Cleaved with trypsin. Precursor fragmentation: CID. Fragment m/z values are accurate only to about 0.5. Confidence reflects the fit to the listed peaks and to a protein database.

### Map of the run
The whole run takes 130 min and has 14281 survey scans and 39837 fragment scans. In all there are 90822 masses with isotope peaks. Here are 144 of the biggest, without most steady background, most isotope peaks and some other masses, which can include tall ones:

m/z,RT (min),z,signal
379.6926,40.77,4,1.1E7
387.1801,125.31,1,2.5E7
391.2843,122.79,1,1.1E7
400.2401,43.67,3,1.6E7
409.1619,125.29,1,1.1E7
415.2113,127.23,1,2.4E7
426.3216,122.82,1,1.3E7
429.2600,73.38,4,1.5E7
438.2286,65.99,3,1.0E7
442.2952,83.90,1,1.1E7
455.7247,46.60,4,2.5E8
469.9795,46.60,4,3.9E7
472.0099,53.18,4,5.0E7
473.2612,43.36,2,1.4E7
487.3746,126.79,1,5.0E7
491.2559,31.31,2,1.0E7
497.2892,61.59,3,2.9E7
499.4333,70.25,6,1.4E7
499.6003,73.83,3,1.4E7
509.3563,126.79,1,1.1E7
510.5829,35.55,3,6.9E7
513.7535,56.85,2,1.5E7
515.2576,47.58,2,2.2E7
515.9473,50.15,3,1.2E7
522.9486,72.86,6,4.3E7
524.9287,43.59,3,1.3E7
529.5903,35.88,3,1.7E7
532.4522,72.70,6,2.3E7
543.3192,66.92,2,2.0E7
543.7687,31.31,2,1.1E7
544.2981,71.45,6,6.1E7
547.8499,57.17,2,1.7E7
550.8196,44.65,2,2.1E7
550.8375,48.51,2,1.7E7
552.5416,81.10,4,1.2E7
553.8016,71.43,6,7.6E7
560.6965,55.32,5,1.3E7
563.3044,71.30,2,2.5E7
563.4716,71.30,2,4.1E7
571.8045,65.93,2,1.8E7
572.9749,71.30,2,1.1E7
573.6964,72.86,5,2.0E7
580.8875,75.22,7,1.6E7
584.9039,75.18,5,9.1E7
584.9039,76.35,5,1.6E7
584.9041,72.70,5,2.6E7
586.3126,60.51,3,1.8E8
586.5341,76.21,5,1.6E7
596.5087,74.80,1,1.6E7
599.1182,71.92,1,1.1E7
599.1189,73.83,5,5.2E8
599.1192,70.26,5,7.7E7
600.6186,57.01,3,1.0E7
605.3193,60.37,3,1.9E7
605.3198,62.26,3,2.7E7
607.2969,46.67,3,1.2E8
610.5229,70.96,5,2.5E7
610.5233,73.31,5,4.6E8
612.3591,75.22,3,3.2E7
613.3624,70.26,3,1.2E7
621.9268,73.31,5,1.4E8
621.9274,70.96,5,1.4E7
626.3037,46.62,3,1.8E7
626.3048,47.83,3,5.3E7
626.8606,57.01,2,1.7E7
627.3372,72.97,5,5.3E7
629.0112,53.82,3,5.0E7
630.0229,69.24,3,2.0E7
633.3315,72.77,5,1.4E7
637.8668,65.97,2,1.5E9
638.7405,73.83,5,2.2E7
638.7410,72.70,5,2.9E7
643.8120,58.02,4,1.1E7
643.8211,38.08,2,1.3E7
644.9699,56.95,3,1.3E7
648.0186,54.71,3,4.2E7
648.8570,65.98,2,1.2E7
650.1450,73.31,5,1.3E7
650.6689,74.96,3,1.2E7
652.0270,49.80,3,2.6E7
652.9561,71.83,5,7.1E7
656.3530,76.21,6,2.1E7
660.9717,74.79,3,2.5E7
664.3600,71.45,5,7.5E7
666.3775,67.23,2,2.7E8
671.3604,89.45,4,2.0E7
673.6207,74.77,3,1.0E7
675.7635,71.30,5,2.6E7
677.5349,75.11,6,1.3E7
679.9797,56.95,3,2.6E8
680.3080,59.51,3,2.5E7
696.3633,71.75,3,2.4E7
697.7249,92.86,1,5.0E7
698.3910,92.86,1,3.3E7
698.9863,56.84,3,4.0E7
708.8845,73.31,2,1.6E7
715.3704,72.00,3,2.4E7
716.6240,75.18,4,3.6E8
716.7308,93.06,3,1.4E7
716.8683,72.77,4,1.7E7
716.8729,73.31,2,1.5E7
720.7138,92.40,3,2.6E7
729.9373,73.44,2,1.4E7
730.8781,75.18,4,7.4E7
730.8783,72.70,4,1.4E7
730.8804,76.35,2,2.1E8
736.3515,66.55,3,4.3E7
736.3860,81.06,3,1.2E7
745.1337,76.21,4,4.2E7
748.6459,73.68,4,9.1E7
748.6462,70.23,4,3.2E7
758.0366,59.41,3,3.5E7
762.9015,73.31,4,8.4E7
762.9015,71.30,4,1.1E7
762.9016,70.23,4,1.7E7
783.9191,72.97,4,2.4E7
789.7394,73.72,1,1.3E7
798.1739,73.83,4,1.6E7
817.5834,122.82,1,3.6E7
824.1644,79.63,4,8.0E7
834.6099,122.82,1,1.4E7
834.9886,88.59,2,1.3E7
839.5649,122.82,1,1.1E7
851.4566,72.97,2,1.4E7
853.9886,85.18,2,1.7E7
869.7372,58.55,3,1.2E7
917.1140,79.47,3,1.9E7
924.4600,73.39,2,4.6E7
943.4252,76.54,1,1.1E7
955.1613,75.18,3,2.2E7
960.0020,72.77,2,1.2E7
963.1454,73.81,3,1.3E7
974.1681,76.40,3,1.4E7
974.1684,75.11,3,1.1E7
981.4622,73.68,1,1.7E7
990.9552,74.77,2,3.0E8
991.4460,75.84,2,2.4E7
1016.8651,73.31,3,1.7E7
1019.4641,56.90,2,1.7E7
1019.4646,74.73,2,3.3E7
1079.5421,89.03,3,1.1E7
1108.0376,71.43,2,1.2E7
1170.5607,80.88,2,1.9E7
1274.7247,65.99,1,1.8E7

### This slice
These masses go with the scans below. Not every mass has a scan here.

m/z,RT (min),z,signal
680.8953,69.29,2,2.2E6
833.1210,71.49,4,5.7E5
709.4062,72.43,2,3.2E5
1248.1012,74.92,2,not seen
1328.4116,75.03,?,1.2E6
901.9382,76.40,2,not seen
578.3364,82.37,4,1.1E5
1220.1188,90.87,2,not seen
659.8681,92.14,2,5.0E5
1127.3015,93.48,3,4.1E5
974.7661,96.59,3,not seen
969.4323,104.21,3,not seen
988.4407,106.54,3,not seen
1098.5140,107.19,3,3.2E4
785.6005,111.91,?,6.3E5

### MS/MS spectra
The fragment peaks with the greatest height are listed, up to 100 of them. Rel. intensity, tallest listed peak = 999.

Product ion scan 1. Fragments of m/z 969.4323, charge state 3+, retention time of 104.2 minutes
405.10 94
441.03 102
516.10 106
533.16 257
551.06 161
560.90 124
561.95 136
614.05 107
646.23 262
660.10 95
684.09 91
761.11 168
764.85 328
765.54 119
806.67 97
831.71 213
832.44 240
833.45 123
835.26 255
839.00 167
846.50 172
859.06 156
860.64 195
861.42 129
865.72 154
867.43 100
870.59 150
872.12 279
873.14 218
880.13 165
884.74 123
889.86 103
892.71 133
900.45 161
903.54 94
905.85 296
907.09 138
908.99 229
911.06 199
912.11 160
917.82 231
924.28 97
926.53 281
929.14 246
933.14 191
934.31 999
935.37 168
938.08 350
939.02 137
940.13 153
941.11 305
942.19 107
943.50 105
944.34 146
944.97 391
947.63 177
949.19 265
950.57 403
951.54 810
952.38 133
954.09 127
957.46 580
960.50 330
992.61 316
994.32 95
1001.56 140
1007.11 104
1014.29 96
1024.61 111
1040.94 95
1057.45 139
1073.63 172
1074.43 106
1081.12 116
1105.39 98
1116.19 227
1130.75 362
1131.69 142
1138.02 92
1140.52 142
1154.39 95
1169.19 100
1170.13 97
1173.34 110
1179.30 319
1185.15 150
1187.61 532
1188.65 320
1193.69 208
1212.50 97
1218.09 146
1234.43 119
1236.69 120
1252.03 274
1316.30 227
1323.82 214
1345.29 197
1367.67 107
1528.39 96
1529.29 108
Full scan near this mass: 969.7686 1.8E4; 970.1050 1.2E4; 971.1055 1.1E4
Sequence: NFEMC(cam)QEFEQNASAFLQWIQETR
Match confidence: very likely
Also possible: n/a
Annotated peaks: 405.10 y3 | 533.16 y4 | 646.23 y5 | 832.44 y6 | 960.50 y7 | 1073.63 y8 | 846.50 y14^2+ | 911.06 y15^2+ | 764.85 b12^2+ | 1130.75 b18^2+ | 1187.61 b19^2+ | 1316.30 b21^2+ | 833.45 y6 isotope

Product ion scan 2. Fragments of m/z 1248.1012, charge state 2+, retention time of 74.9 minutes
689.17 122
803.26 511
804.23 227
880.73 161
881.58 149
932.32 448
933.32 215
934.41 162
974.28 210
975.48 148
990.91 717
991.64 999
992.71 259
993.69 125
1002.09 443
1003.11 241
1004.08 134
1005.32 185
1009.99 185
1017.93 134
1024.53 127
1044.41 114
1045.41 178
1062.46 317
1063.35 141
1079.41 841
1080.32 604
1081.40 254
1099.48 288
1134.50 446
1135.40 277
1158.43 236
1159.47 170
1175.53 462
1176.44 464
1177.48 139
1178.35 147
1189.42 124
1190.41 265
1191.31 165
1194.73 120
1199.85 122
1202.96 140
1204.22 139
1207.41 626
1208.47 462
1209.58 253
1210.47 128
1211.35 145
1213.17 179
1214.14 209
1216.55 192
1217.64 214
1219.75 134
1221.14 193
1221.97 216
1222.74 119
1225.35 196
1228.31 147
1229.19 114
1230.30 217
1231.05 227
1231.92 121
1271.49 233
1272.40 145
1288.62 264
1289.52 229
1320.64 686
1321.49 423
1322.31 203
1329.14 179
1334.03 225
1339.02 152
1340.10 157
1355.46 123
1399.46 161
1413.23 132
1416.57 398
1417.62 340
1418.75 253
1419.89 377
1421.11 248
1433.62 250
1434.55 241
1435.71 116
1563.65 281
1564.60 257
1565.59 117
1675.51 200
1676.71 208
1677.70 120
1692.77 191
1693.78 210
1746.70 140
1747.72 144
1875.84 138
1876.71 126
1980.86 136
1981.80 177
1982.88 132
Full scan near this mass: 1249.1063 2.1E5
Sequence: (cam)-GTQLYEANQLLQFENNAEDLK
Match confidence: long shot
Also possible: GTQLYE(cam)ANQLLQFENNAEDLK (long shot)
Annotated peaks, assuming the first: 689.17 y6 | 803.26 y7 | 932.32 y8 | 1079.41 y9 | 1207.41 y10 | 1320.64 y11 | 1433.62 y12 | 1746.70 y15 | 1875.84 y16 | 1062.46 b9 | 1175.53 b10 | 1288.62 b11 | 1416.57 b12 | 1563.65 b13 | 1692.77 b14 | 1189.42 y10-H2O | 1044.41 b9-H2O | 1045.41 b9-NH3 | 1158.43 b10-NH3 | 1271.49 b11-NH3 | 804.23 y7 isotope | 933.32 y8 isotope | 1063.35 b9 isotope | 1080.32 y9 isotope | 1159.47 b10-NH3 isotope | 1208.47 y10 isotope | 1272.40 b11-NH3 isotope | 1289.52 b11 isotope | 1321.49 y11 isotope | 1417.62 b12 isotope | 1434.55 y12 isotope | 1564.60 b13 isotope | 1693.78 b14 isotope | 1747.72 y15 isotope | 1876.71 y16 isotope

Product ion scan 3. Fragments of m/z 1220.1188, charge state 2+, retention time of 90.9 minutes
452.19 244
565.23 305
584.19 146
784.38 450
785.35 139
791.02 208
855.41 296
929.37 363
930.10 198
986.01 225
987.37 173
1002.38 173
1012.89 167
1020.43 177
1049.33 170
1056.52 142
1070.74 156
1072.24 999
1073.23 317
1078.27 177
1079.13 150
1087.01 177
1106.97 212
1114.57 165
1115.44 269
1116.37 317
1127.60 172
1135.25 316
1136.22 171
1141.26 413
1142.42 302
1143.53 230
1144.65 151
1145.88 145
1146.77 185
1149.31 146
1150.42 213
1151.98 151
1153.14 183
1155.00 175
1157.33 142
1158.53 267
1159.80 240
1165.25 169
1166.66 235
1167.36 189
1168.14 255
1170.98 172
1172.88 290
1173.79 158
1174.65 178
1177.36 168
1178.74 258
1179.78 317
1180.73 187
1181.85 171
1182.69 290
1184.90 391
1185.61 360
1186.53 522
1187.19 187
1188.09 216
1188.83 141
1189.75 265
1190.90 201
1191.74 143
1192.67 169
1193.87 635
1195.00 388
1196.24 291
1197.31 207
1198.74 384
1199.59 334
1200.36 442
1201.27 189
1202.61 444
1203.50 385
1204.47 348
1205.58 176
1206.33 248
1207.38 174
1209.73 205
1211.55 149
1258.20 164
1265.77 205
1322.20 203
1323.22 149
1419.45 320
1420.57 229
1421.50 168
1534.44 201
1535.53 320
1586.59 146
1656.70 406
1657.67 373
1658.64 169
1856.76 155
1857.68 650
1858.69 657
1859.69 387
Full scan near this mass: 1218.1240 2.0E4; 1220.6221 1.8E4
Sequence: (cam)-QLGIIPLLDPEDVFTENPDEK
Match confidence: long shot
Also possible: n/a
Annotated peaks: 1078.27 y9 | 1419.45 y12 | 1534.44 y13 | 1857.68 y16 | 929.37 y16^2+ | 986.01 y17^2+ | 1127.60 y20^2+ | 1020.43 b9 | 584.19 y5-H2O | 452.19 b4-NH3 | 565.23 b5-NH3 | 1002.38 b9-H2O | 1079.13 y9 isotope | 1420.57 y12 isotope | 1858.69 y16 isotope

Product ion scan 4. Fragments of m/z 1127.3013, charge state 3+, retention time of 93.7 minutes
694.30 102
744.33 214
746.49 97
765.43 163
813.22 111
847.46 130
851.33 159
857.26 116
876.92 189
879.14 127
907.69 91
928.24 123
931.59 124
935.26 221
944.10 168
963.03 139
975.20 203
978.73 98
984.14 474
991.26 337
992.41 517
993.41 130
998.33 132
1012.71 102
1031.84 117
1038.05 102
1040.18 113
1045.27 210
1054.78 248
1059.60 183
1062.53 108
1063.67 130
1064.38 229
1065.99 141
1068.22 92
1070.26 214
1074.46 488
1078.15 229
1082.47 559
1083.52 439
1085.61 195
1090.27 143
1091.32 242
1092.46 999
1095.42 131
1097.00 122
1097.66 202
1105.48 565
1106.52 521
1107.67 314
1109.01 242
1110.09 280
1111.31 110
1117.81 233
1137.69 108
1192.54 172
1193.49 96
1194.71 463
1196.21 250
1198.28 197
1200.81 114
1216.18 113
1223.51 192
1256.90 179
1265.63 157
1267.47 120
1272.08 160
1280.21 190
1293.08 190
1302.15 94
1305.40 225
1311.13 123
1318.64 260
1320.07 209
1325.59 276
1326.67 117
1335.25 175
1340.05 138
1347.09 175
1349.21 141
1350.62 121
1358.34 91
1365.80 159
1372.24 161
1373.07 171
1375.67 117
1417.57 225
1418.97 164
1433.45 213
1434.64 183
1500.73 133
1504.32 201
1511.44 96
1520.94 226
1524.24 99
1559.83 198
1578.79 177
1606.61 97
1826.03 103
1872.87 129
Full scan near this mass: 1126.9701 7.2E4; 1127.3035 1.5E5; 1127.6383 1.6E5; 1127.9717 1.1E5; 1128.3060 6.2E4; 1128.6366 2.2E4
Sequence: QVIQQNPALLPALLQQLGQ(deam)ENPQLLQQISR
Match confidence: long shot
Also possible: QVIQQN(deam)PALLPALLQQLGQENPQLLQQISR (long shot); QVIQQNPALLPALLQQLGQEN(deam)PQLLQQISR (long shot); QVIQQ(deam)NPALLPALLQQLGQENPQLLQQISR (long shot)
Annotated peaks, assuming the first: 744.33 y6 | 857.26 y7 | 1082.47 y9 | 1325.59 y11 | 876.92 y15^2+ | 1194.71 y21^2+ | 1335.25 y24^2+ | 992.41 b9 | 1105.48 b10 | 1092.46 b20^2+ | 1198.28 b22^2+ | 1318.64 b24^2+ | 1559.83 b28^2+ | 851.33 a8 | 993.41 b9 isotope | 1083.52 y9 isotope | 1326.67 y11 isotope

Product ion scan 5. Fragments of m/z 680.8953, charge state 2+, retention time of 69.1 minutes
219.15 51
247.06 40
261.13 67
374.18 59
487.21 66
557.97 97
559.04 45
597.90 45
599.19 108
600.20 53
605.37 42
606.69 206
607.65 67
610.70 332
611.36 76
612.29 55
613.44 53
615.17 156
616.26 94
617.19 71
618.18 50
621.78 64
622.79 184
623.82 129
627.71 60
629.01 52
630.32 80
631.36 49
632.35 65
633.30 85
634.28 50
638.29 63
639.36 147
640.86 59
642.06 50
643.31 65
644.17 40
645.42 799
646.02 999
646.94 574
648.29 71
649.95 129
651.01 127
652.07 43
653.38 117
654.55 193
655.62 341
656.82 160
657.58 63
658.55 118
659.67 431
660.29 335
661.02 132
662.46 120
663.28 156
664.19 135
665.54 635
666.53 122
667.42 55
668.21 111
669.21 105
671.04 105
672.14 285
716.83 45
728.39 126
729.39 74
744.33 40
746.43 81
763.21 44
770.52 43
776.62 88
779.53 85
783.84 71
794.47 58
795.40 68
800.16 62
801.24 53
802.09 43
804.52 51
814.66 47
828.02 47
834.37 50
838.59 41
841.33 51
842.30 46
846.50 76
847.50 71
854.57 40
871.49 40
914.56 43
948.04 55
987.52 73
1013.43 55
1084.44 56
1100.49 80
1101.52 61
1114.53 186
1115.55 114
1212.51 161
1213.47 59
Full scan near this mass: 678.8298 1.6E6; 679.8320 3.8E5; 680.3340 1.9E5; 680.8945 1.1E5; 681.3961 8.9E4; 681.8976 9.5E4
Sequence: FVTGDIIQIINK
Match confidence: very likely
Also possible: n/a
Annotated peaks: 261.13 y2 | 374.18 y3 | 487.21 y4 | 728.39 y6 | 841.33 y7 | 1013.43 y9 | 1114.53 y10 | 557.97 y10^2+ | 247.06 b2 | 633.30 b6 | 746.43 b7 | 987.52 b9 | 1100.49 b10 | 219.15 a2 | 615.17 y5 or b6-H2O | 672.14 parent-H2O^2+ | 729.39 y6 isotope | 1101.52 b10 isotope | 1115.55 y10 isotope

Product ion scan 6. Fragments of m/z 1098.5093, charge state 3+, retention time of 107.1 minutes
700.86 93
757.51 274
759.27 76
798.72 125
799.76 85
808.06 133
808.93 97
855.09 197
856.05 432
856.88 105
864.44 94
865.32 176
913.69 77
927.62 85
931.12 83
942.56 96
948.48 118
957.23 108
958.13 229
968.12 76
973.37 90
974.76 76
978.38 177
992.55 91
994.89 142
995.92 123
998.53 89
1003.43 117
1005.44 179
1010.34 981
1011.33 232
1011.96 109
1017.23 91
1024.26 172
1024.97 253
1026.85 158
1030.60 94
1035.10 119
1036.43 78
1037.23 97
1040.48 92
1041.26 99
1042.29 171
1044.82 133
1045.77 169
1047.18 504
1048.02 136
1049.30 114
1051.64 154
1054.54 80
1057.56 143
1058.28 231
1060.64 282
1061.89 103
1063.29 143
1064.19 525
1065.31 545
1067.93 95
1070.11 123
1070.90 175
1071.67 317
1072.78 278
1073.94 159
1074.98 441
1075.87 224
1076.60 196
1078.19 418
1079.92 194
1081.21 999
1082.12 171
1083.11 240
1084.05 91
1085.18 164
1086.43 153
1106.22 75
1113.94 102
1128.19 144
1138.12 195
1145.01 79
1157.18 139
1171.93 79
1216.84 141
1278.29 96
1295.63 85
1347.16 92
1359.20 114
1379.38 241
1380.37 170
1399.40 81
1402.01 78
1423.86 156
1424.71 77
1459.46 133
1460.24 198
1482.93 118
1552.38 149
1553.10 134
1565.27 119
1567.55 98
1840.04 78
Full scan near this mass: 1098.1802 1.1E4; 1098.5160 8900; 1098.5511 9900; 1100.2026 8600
Sequence: DSTLIMQLLRDNLTLWTSDQQDEEAGEGN(deam)
Match confidence: toss-up
Also possible: DSTLIMQLLRDNLTLWTSDQQDEEAGEGN at M+1 (long shot); DSTLIMQLLRDNLTLWTSDQ(deam)QDEEAGEGN (long shot)
Annotated peaks, assuming the first: 700.86 b12^2+ | 757.51 b13^2+ | 808.06 b14^2+ | 864.44 b15^2+ | 1051.64 b18^2+ | 1359.20 b23^2+ | 1423.86 b24^2+ | 1459.46 b25^2+ | 1552.38 b27^2+ | 998.53 b9-NH3

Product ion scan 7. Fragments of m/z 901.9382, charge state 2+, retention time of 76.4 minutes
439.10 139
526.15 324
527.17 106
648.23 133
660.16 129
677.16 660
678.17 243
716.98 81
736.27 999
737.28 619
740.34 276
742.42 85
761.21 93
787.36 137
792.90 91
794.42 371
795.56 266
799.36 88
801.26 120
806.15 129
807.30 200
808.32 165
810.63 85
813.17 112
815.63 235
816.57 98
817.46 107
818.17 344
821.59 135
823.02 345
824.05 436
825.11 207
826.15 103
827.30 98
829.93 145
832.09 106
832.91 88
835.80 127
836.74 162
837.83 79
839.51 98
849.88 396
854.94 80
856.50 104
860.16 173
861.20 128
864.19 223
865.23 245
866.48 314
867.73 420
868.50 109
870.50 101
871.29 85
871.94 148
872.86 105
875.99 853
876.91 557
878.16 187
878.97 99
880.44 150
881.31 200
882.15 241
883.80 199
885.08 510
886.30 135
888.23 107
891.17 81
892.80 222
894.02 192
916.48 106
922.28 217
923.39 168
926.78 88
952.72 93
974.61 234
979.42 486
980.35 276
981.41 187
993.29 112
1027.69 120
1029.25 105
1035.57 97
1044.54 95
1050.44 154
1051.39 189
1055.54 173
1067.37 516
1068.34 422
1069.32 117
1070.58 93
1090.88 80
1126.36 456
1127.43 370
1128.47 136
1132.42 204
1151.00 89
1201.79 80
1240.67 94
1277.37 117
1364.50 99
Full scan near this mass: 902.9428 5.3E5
Sequence: (cam)-SAFSNLFGGEPLSYTR
Match confidence: likely
Also possible: n/a
Annotated peaks: 439.10 y3 | 526.15 y4 | 736.27 y6 | 865.23 y7 | 922.28 y8 | 979.42 y9 | 1126.36 y10 | 794.42 y14^2+ | 829.93 y15^2+ | 677.16 b6 | 881.31 b8 | 1067.37 b10 | 1364.50 b13 | 660.16 b6-NH3 | 807.30 b7-NH3 | 892.80 parent-H2O^2+ | 527.17 y4 isotope | 678.17 b6 isotope | 737.28 y6 isotope | 980.35 y9 isotope | 1068.34 b10 isotope | 1127.43 y10 isotope

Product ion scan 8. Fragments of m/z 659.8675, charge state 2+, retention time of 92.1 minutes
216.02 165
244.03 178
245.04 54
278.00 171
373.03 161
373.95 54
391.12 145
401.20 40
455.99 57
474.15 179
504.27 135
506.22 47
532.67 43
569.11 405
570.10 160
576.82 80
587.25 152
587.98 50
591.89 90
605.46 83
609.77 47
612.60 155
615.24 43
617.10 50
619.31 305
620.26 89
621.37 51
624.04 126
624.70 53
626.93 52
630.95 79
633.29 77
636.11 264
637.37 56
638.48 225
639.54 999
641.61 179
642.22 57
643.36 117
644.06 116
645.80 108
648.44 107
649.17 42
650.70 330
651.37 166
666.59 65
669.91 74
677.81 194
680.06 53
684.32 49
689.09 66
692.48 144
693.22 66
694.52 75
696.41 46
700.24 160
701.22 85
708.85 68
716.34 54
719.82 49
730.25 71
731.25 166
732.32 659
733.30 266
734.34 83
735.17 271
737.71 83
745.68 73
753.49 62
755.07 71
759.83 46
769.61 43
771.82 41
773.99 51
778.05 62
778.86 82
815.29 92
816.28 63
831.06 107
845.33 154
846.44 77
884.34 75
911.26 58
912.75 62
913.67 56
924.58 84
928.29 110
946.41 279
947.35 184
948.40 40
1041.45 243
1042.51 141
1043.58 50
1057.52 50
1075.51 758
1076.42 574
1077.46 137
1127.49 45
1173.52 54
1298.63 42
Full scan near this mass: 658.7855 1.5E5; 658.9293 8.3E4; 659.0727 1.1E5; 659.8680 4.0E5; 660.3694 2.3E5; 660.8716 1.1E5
Sequence: (cam)-SVETLLDLIMK
Match confidence: very likely
Also possible: n/a
Annotated peaks: 278.00 y2 | 391.12 y3 | 504.27 y4 | 619.31 y5 | 732.32 y6 | 845.33 y7 | 946.41 y8 | 1075.51 y9 | 244.03 b2 | 373.03 b3 | 474.15 b4 | 587.25 b5 | 700.24 b6 | 815.29 b7 | 928.29 b8 | 1041.45 b9 | 1057.52 y9-H2O | 569.11 b5-H2O | 216.02 a2 | 650.70 parent-H2O^2+ | 373.95 b3 isotope | 570.10 b5-H2O isotope | 620.26 y5 isotope | 701.22 b6 isotope | 733.30 y6 isotope | 846.44 y7 isotope | 947.35 y8 isotope | 1042.51 b9 isotope | 1076.42 y9 isotope

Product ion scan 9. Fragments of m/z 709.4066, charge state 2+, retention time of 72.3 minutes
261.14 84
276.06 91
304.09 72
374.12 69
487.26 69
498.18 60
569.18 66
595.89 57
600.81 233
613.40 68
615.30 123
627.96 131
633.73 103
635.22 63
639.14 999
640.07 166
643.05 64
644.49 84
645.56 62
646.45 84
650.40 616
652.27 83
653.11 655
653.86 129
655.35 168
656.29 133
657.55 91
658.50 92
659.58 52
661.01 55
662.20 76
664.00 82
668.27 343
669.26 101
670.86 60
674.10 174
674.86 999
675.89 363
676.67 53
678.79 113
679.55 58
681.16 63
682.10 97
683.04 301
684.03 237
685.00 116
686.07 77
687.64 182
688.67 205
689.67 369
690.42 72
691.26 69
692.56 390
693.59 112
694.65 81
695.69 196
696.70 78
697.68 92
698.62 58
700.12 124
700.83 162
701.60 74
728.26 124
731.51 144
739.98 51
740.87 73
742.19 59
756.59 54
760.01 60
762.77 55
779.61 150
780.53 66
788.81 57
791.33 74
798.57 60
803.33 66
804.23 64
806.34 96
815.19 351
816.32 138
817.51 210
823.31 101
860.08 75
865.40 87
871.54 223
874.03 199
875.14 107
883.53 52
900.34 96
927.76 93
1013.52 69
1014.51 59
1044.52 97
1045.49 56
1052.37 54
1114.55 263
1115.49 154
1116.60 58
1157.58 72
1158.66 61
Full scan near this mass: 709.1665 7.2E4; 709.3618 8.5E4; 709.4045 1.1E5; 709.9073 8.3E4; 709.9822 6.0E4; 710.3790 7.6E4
Sequence: (cam)-FVTGDIIQIINK
Match confidence: toss-up
Also possible: n/a
Annotated peaks: 261.14 y2 | 374.12 y3 | 487.26 y4 | 615.30 y5 | 1013.52 y9 | 1114.55 y10 | 304.09 b2 | 803.33 b7 | 1044.52 b9 | 1157.58 b10 | 276.06 a2 | 1045.49 b9 isotope | 1115.49 y10 isotope | 1158.66 b10 isotope

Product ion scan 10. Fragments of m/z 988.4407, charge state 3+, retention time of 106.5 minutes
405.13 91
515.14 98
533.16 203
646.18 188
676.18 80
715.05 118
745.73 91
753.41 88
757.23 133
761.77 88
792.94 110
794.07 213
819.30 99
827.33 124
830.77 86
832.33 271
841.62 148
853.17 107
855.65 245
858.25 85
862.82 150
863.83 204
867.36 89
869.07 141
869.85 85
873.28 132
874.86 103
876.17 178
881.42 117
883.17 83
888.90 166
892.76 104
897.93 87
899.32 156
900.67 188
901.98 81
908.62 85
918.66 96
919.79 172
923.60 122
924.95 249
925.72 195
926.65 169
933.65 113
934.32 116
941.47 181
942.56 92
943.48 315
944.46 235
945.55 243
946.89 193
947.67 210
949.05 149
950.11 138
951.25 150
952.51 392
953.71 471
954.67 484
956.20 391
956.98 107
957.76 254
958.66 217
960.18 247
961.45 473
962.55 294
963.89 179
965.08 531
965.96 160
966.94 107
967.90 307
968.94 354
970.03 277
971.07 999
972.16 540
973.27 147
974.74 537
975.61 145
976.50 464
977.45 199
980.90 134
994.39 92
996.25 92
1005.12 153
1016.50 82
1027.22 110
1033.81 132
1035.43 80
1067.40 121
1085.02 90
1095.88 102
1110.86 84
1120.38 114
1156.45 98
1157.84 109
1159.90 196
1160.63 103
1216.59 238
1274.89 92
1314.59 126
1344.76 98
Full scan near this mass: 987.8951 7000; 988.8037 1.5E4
Sequence: (cam)-NFEMC(cam)QEFEQNASAFLQWIQETR
Match confidence: toss-up
Also possible: n/a
Annotated peaks: 405.13 y3 | 533.16 y4 | 832.33 y6 | 867.36 b6 | 996.25 b7 | 1344.76 b21^2+ | 943.48 y7-NH3 | 944.46 y7-NH3 isotope

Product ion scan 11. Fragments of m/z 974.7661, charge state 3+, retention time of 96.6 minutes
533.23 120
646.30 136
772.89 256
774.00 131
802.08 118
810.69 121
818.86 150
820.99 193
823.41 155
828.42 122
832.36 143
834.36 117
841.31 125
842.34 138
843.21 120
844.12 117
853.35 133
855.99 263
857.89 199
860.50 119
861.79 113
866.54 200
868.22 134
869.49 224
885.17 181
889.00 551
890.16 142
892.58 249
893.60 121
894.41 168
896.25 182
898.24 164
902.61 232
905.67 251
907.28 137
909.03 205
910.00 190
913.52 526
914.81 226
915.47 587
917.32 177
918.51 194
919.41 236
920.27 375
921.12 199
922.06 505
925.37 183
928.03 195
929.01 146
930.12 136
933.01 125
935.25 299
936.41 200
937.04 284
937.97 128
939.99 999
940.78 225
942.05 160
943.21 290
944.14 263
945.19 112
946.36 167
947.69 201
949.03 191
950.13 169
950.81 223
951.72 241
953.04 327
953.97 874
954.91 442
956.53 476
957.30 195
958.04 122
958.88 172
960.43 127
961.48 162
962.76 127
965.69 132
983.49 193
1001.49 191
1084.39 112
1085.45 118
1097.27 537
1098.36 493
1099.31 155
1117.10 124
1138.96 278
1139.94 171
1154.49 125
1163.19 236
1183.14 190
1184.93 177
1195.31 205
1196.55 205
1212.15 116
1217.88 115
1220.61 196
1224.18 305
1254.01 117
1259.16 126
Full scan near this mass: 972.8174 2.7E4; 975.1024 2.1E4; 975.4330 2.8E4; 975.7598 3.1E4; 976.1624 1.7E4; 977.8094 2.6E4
Compared with scan 1, this peptide measures about 16.00 Da heavier. Recurring here: scan 1's y4, y5, y6 and y7. Moved by the same mass, divided by the ion's charge: that scan's b12^2+ to 772.89, b18^2+ to 1138.96.
Sequence: NFEM(ox)C(cam)QEFEQNASAFLQWIQETR
Match confidence: very likely
Also possible: n/a
Annotated peaks: 533.23 y4 | 646.30 y5 | 832.36 y6 | 960.43 y7 | 1220.61 y9 | 772.89 b12^2+ | 925.37 b15^2+ | 1138.96 b18^2+

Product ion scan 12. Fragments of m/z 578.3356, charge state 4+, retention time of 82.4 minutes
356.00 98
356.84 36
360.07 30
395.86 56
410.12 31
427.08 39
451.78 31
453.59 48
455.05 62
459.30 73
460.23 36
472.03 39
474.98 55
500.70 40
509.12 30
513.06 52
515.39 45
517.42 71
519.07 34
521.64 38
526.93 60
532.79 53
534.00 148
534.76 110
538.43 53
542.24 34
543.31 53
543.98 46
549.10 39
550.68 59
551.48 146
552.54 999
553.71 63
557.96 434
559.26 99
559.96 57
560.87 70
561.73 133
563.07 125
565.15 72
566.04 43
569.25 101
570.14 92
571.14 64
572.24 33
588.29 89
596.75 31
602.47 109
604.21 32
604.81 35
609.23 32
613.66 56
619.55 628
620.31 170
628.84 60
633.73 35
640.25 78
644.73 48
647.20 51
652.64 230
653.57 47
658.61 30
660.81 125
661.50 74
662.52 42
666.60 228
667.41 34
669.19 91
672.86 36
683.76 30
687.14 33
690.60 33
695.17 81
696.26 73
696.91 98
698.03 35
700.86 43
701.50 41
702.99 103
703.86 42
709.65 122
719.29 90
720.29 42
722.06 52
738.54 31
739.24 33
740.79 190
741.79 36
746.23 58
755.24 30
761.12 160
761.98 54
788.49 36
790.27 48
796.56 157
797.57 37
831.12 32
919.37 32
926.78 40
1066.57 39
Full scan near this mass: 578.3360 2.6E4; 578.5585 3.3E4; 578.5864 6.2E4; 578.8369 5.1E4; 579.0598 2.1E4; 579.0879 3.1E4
Sequence: NAKPVSILRDLIAEAMEIKAK
Match confidence: near certain
Also possible: n/a
Annotated peaks: 459.30 y4 | 588.29 y5 | 719.29 y6 | 552.54 y10^2+ | 356.00 b7^2+ | 696.91 b13^2+ | 761.12 b14^2+ | 796.56 b15^2+ | 666.60 y12^2+ or y18^3+ | 720.29 y6 isotope

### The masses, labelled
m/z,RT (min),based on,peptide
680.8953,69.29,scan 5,FVTGDIIQIINK
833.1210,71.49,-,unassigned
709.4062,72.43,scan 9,(cam)-FVTGDIIQIINK (only a guess)
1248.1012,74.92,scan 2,(cam)-GTQLYEANQLLQFENNAEDLK (only a guess)
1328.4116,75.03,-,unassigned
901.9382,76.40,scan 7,(cam)-SAFSNLFGGEPLSYTR (uncertain)
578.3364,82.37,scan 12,NAKPVSILRDLIAEAMEIKAK
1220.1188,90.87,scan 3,(cam)-QLGIIPLLDPEDVFTENPDEK (only a guess)
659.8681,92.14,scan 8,(cam)-SVETLLDLIMK
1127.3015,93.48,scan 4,QVIQQNPALLPALLQQLGQ(deam)ENPQLLQQISR (only a guess)
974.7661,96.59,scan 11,NFEM(ox)C(cam)QEFEQNASAFLQWIQETR
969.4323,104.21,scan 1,NFEMC(cam)QEFEQNASAFLQWIQETR
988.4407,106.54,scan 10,(cam)-NFEMC(cam)QEFEQNASAFLQWIQETR (only a guess)
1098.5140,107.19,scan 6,DSTLIMQLLRDNLTLWTSDQQDEEAGEGN(deam) (only a guess)
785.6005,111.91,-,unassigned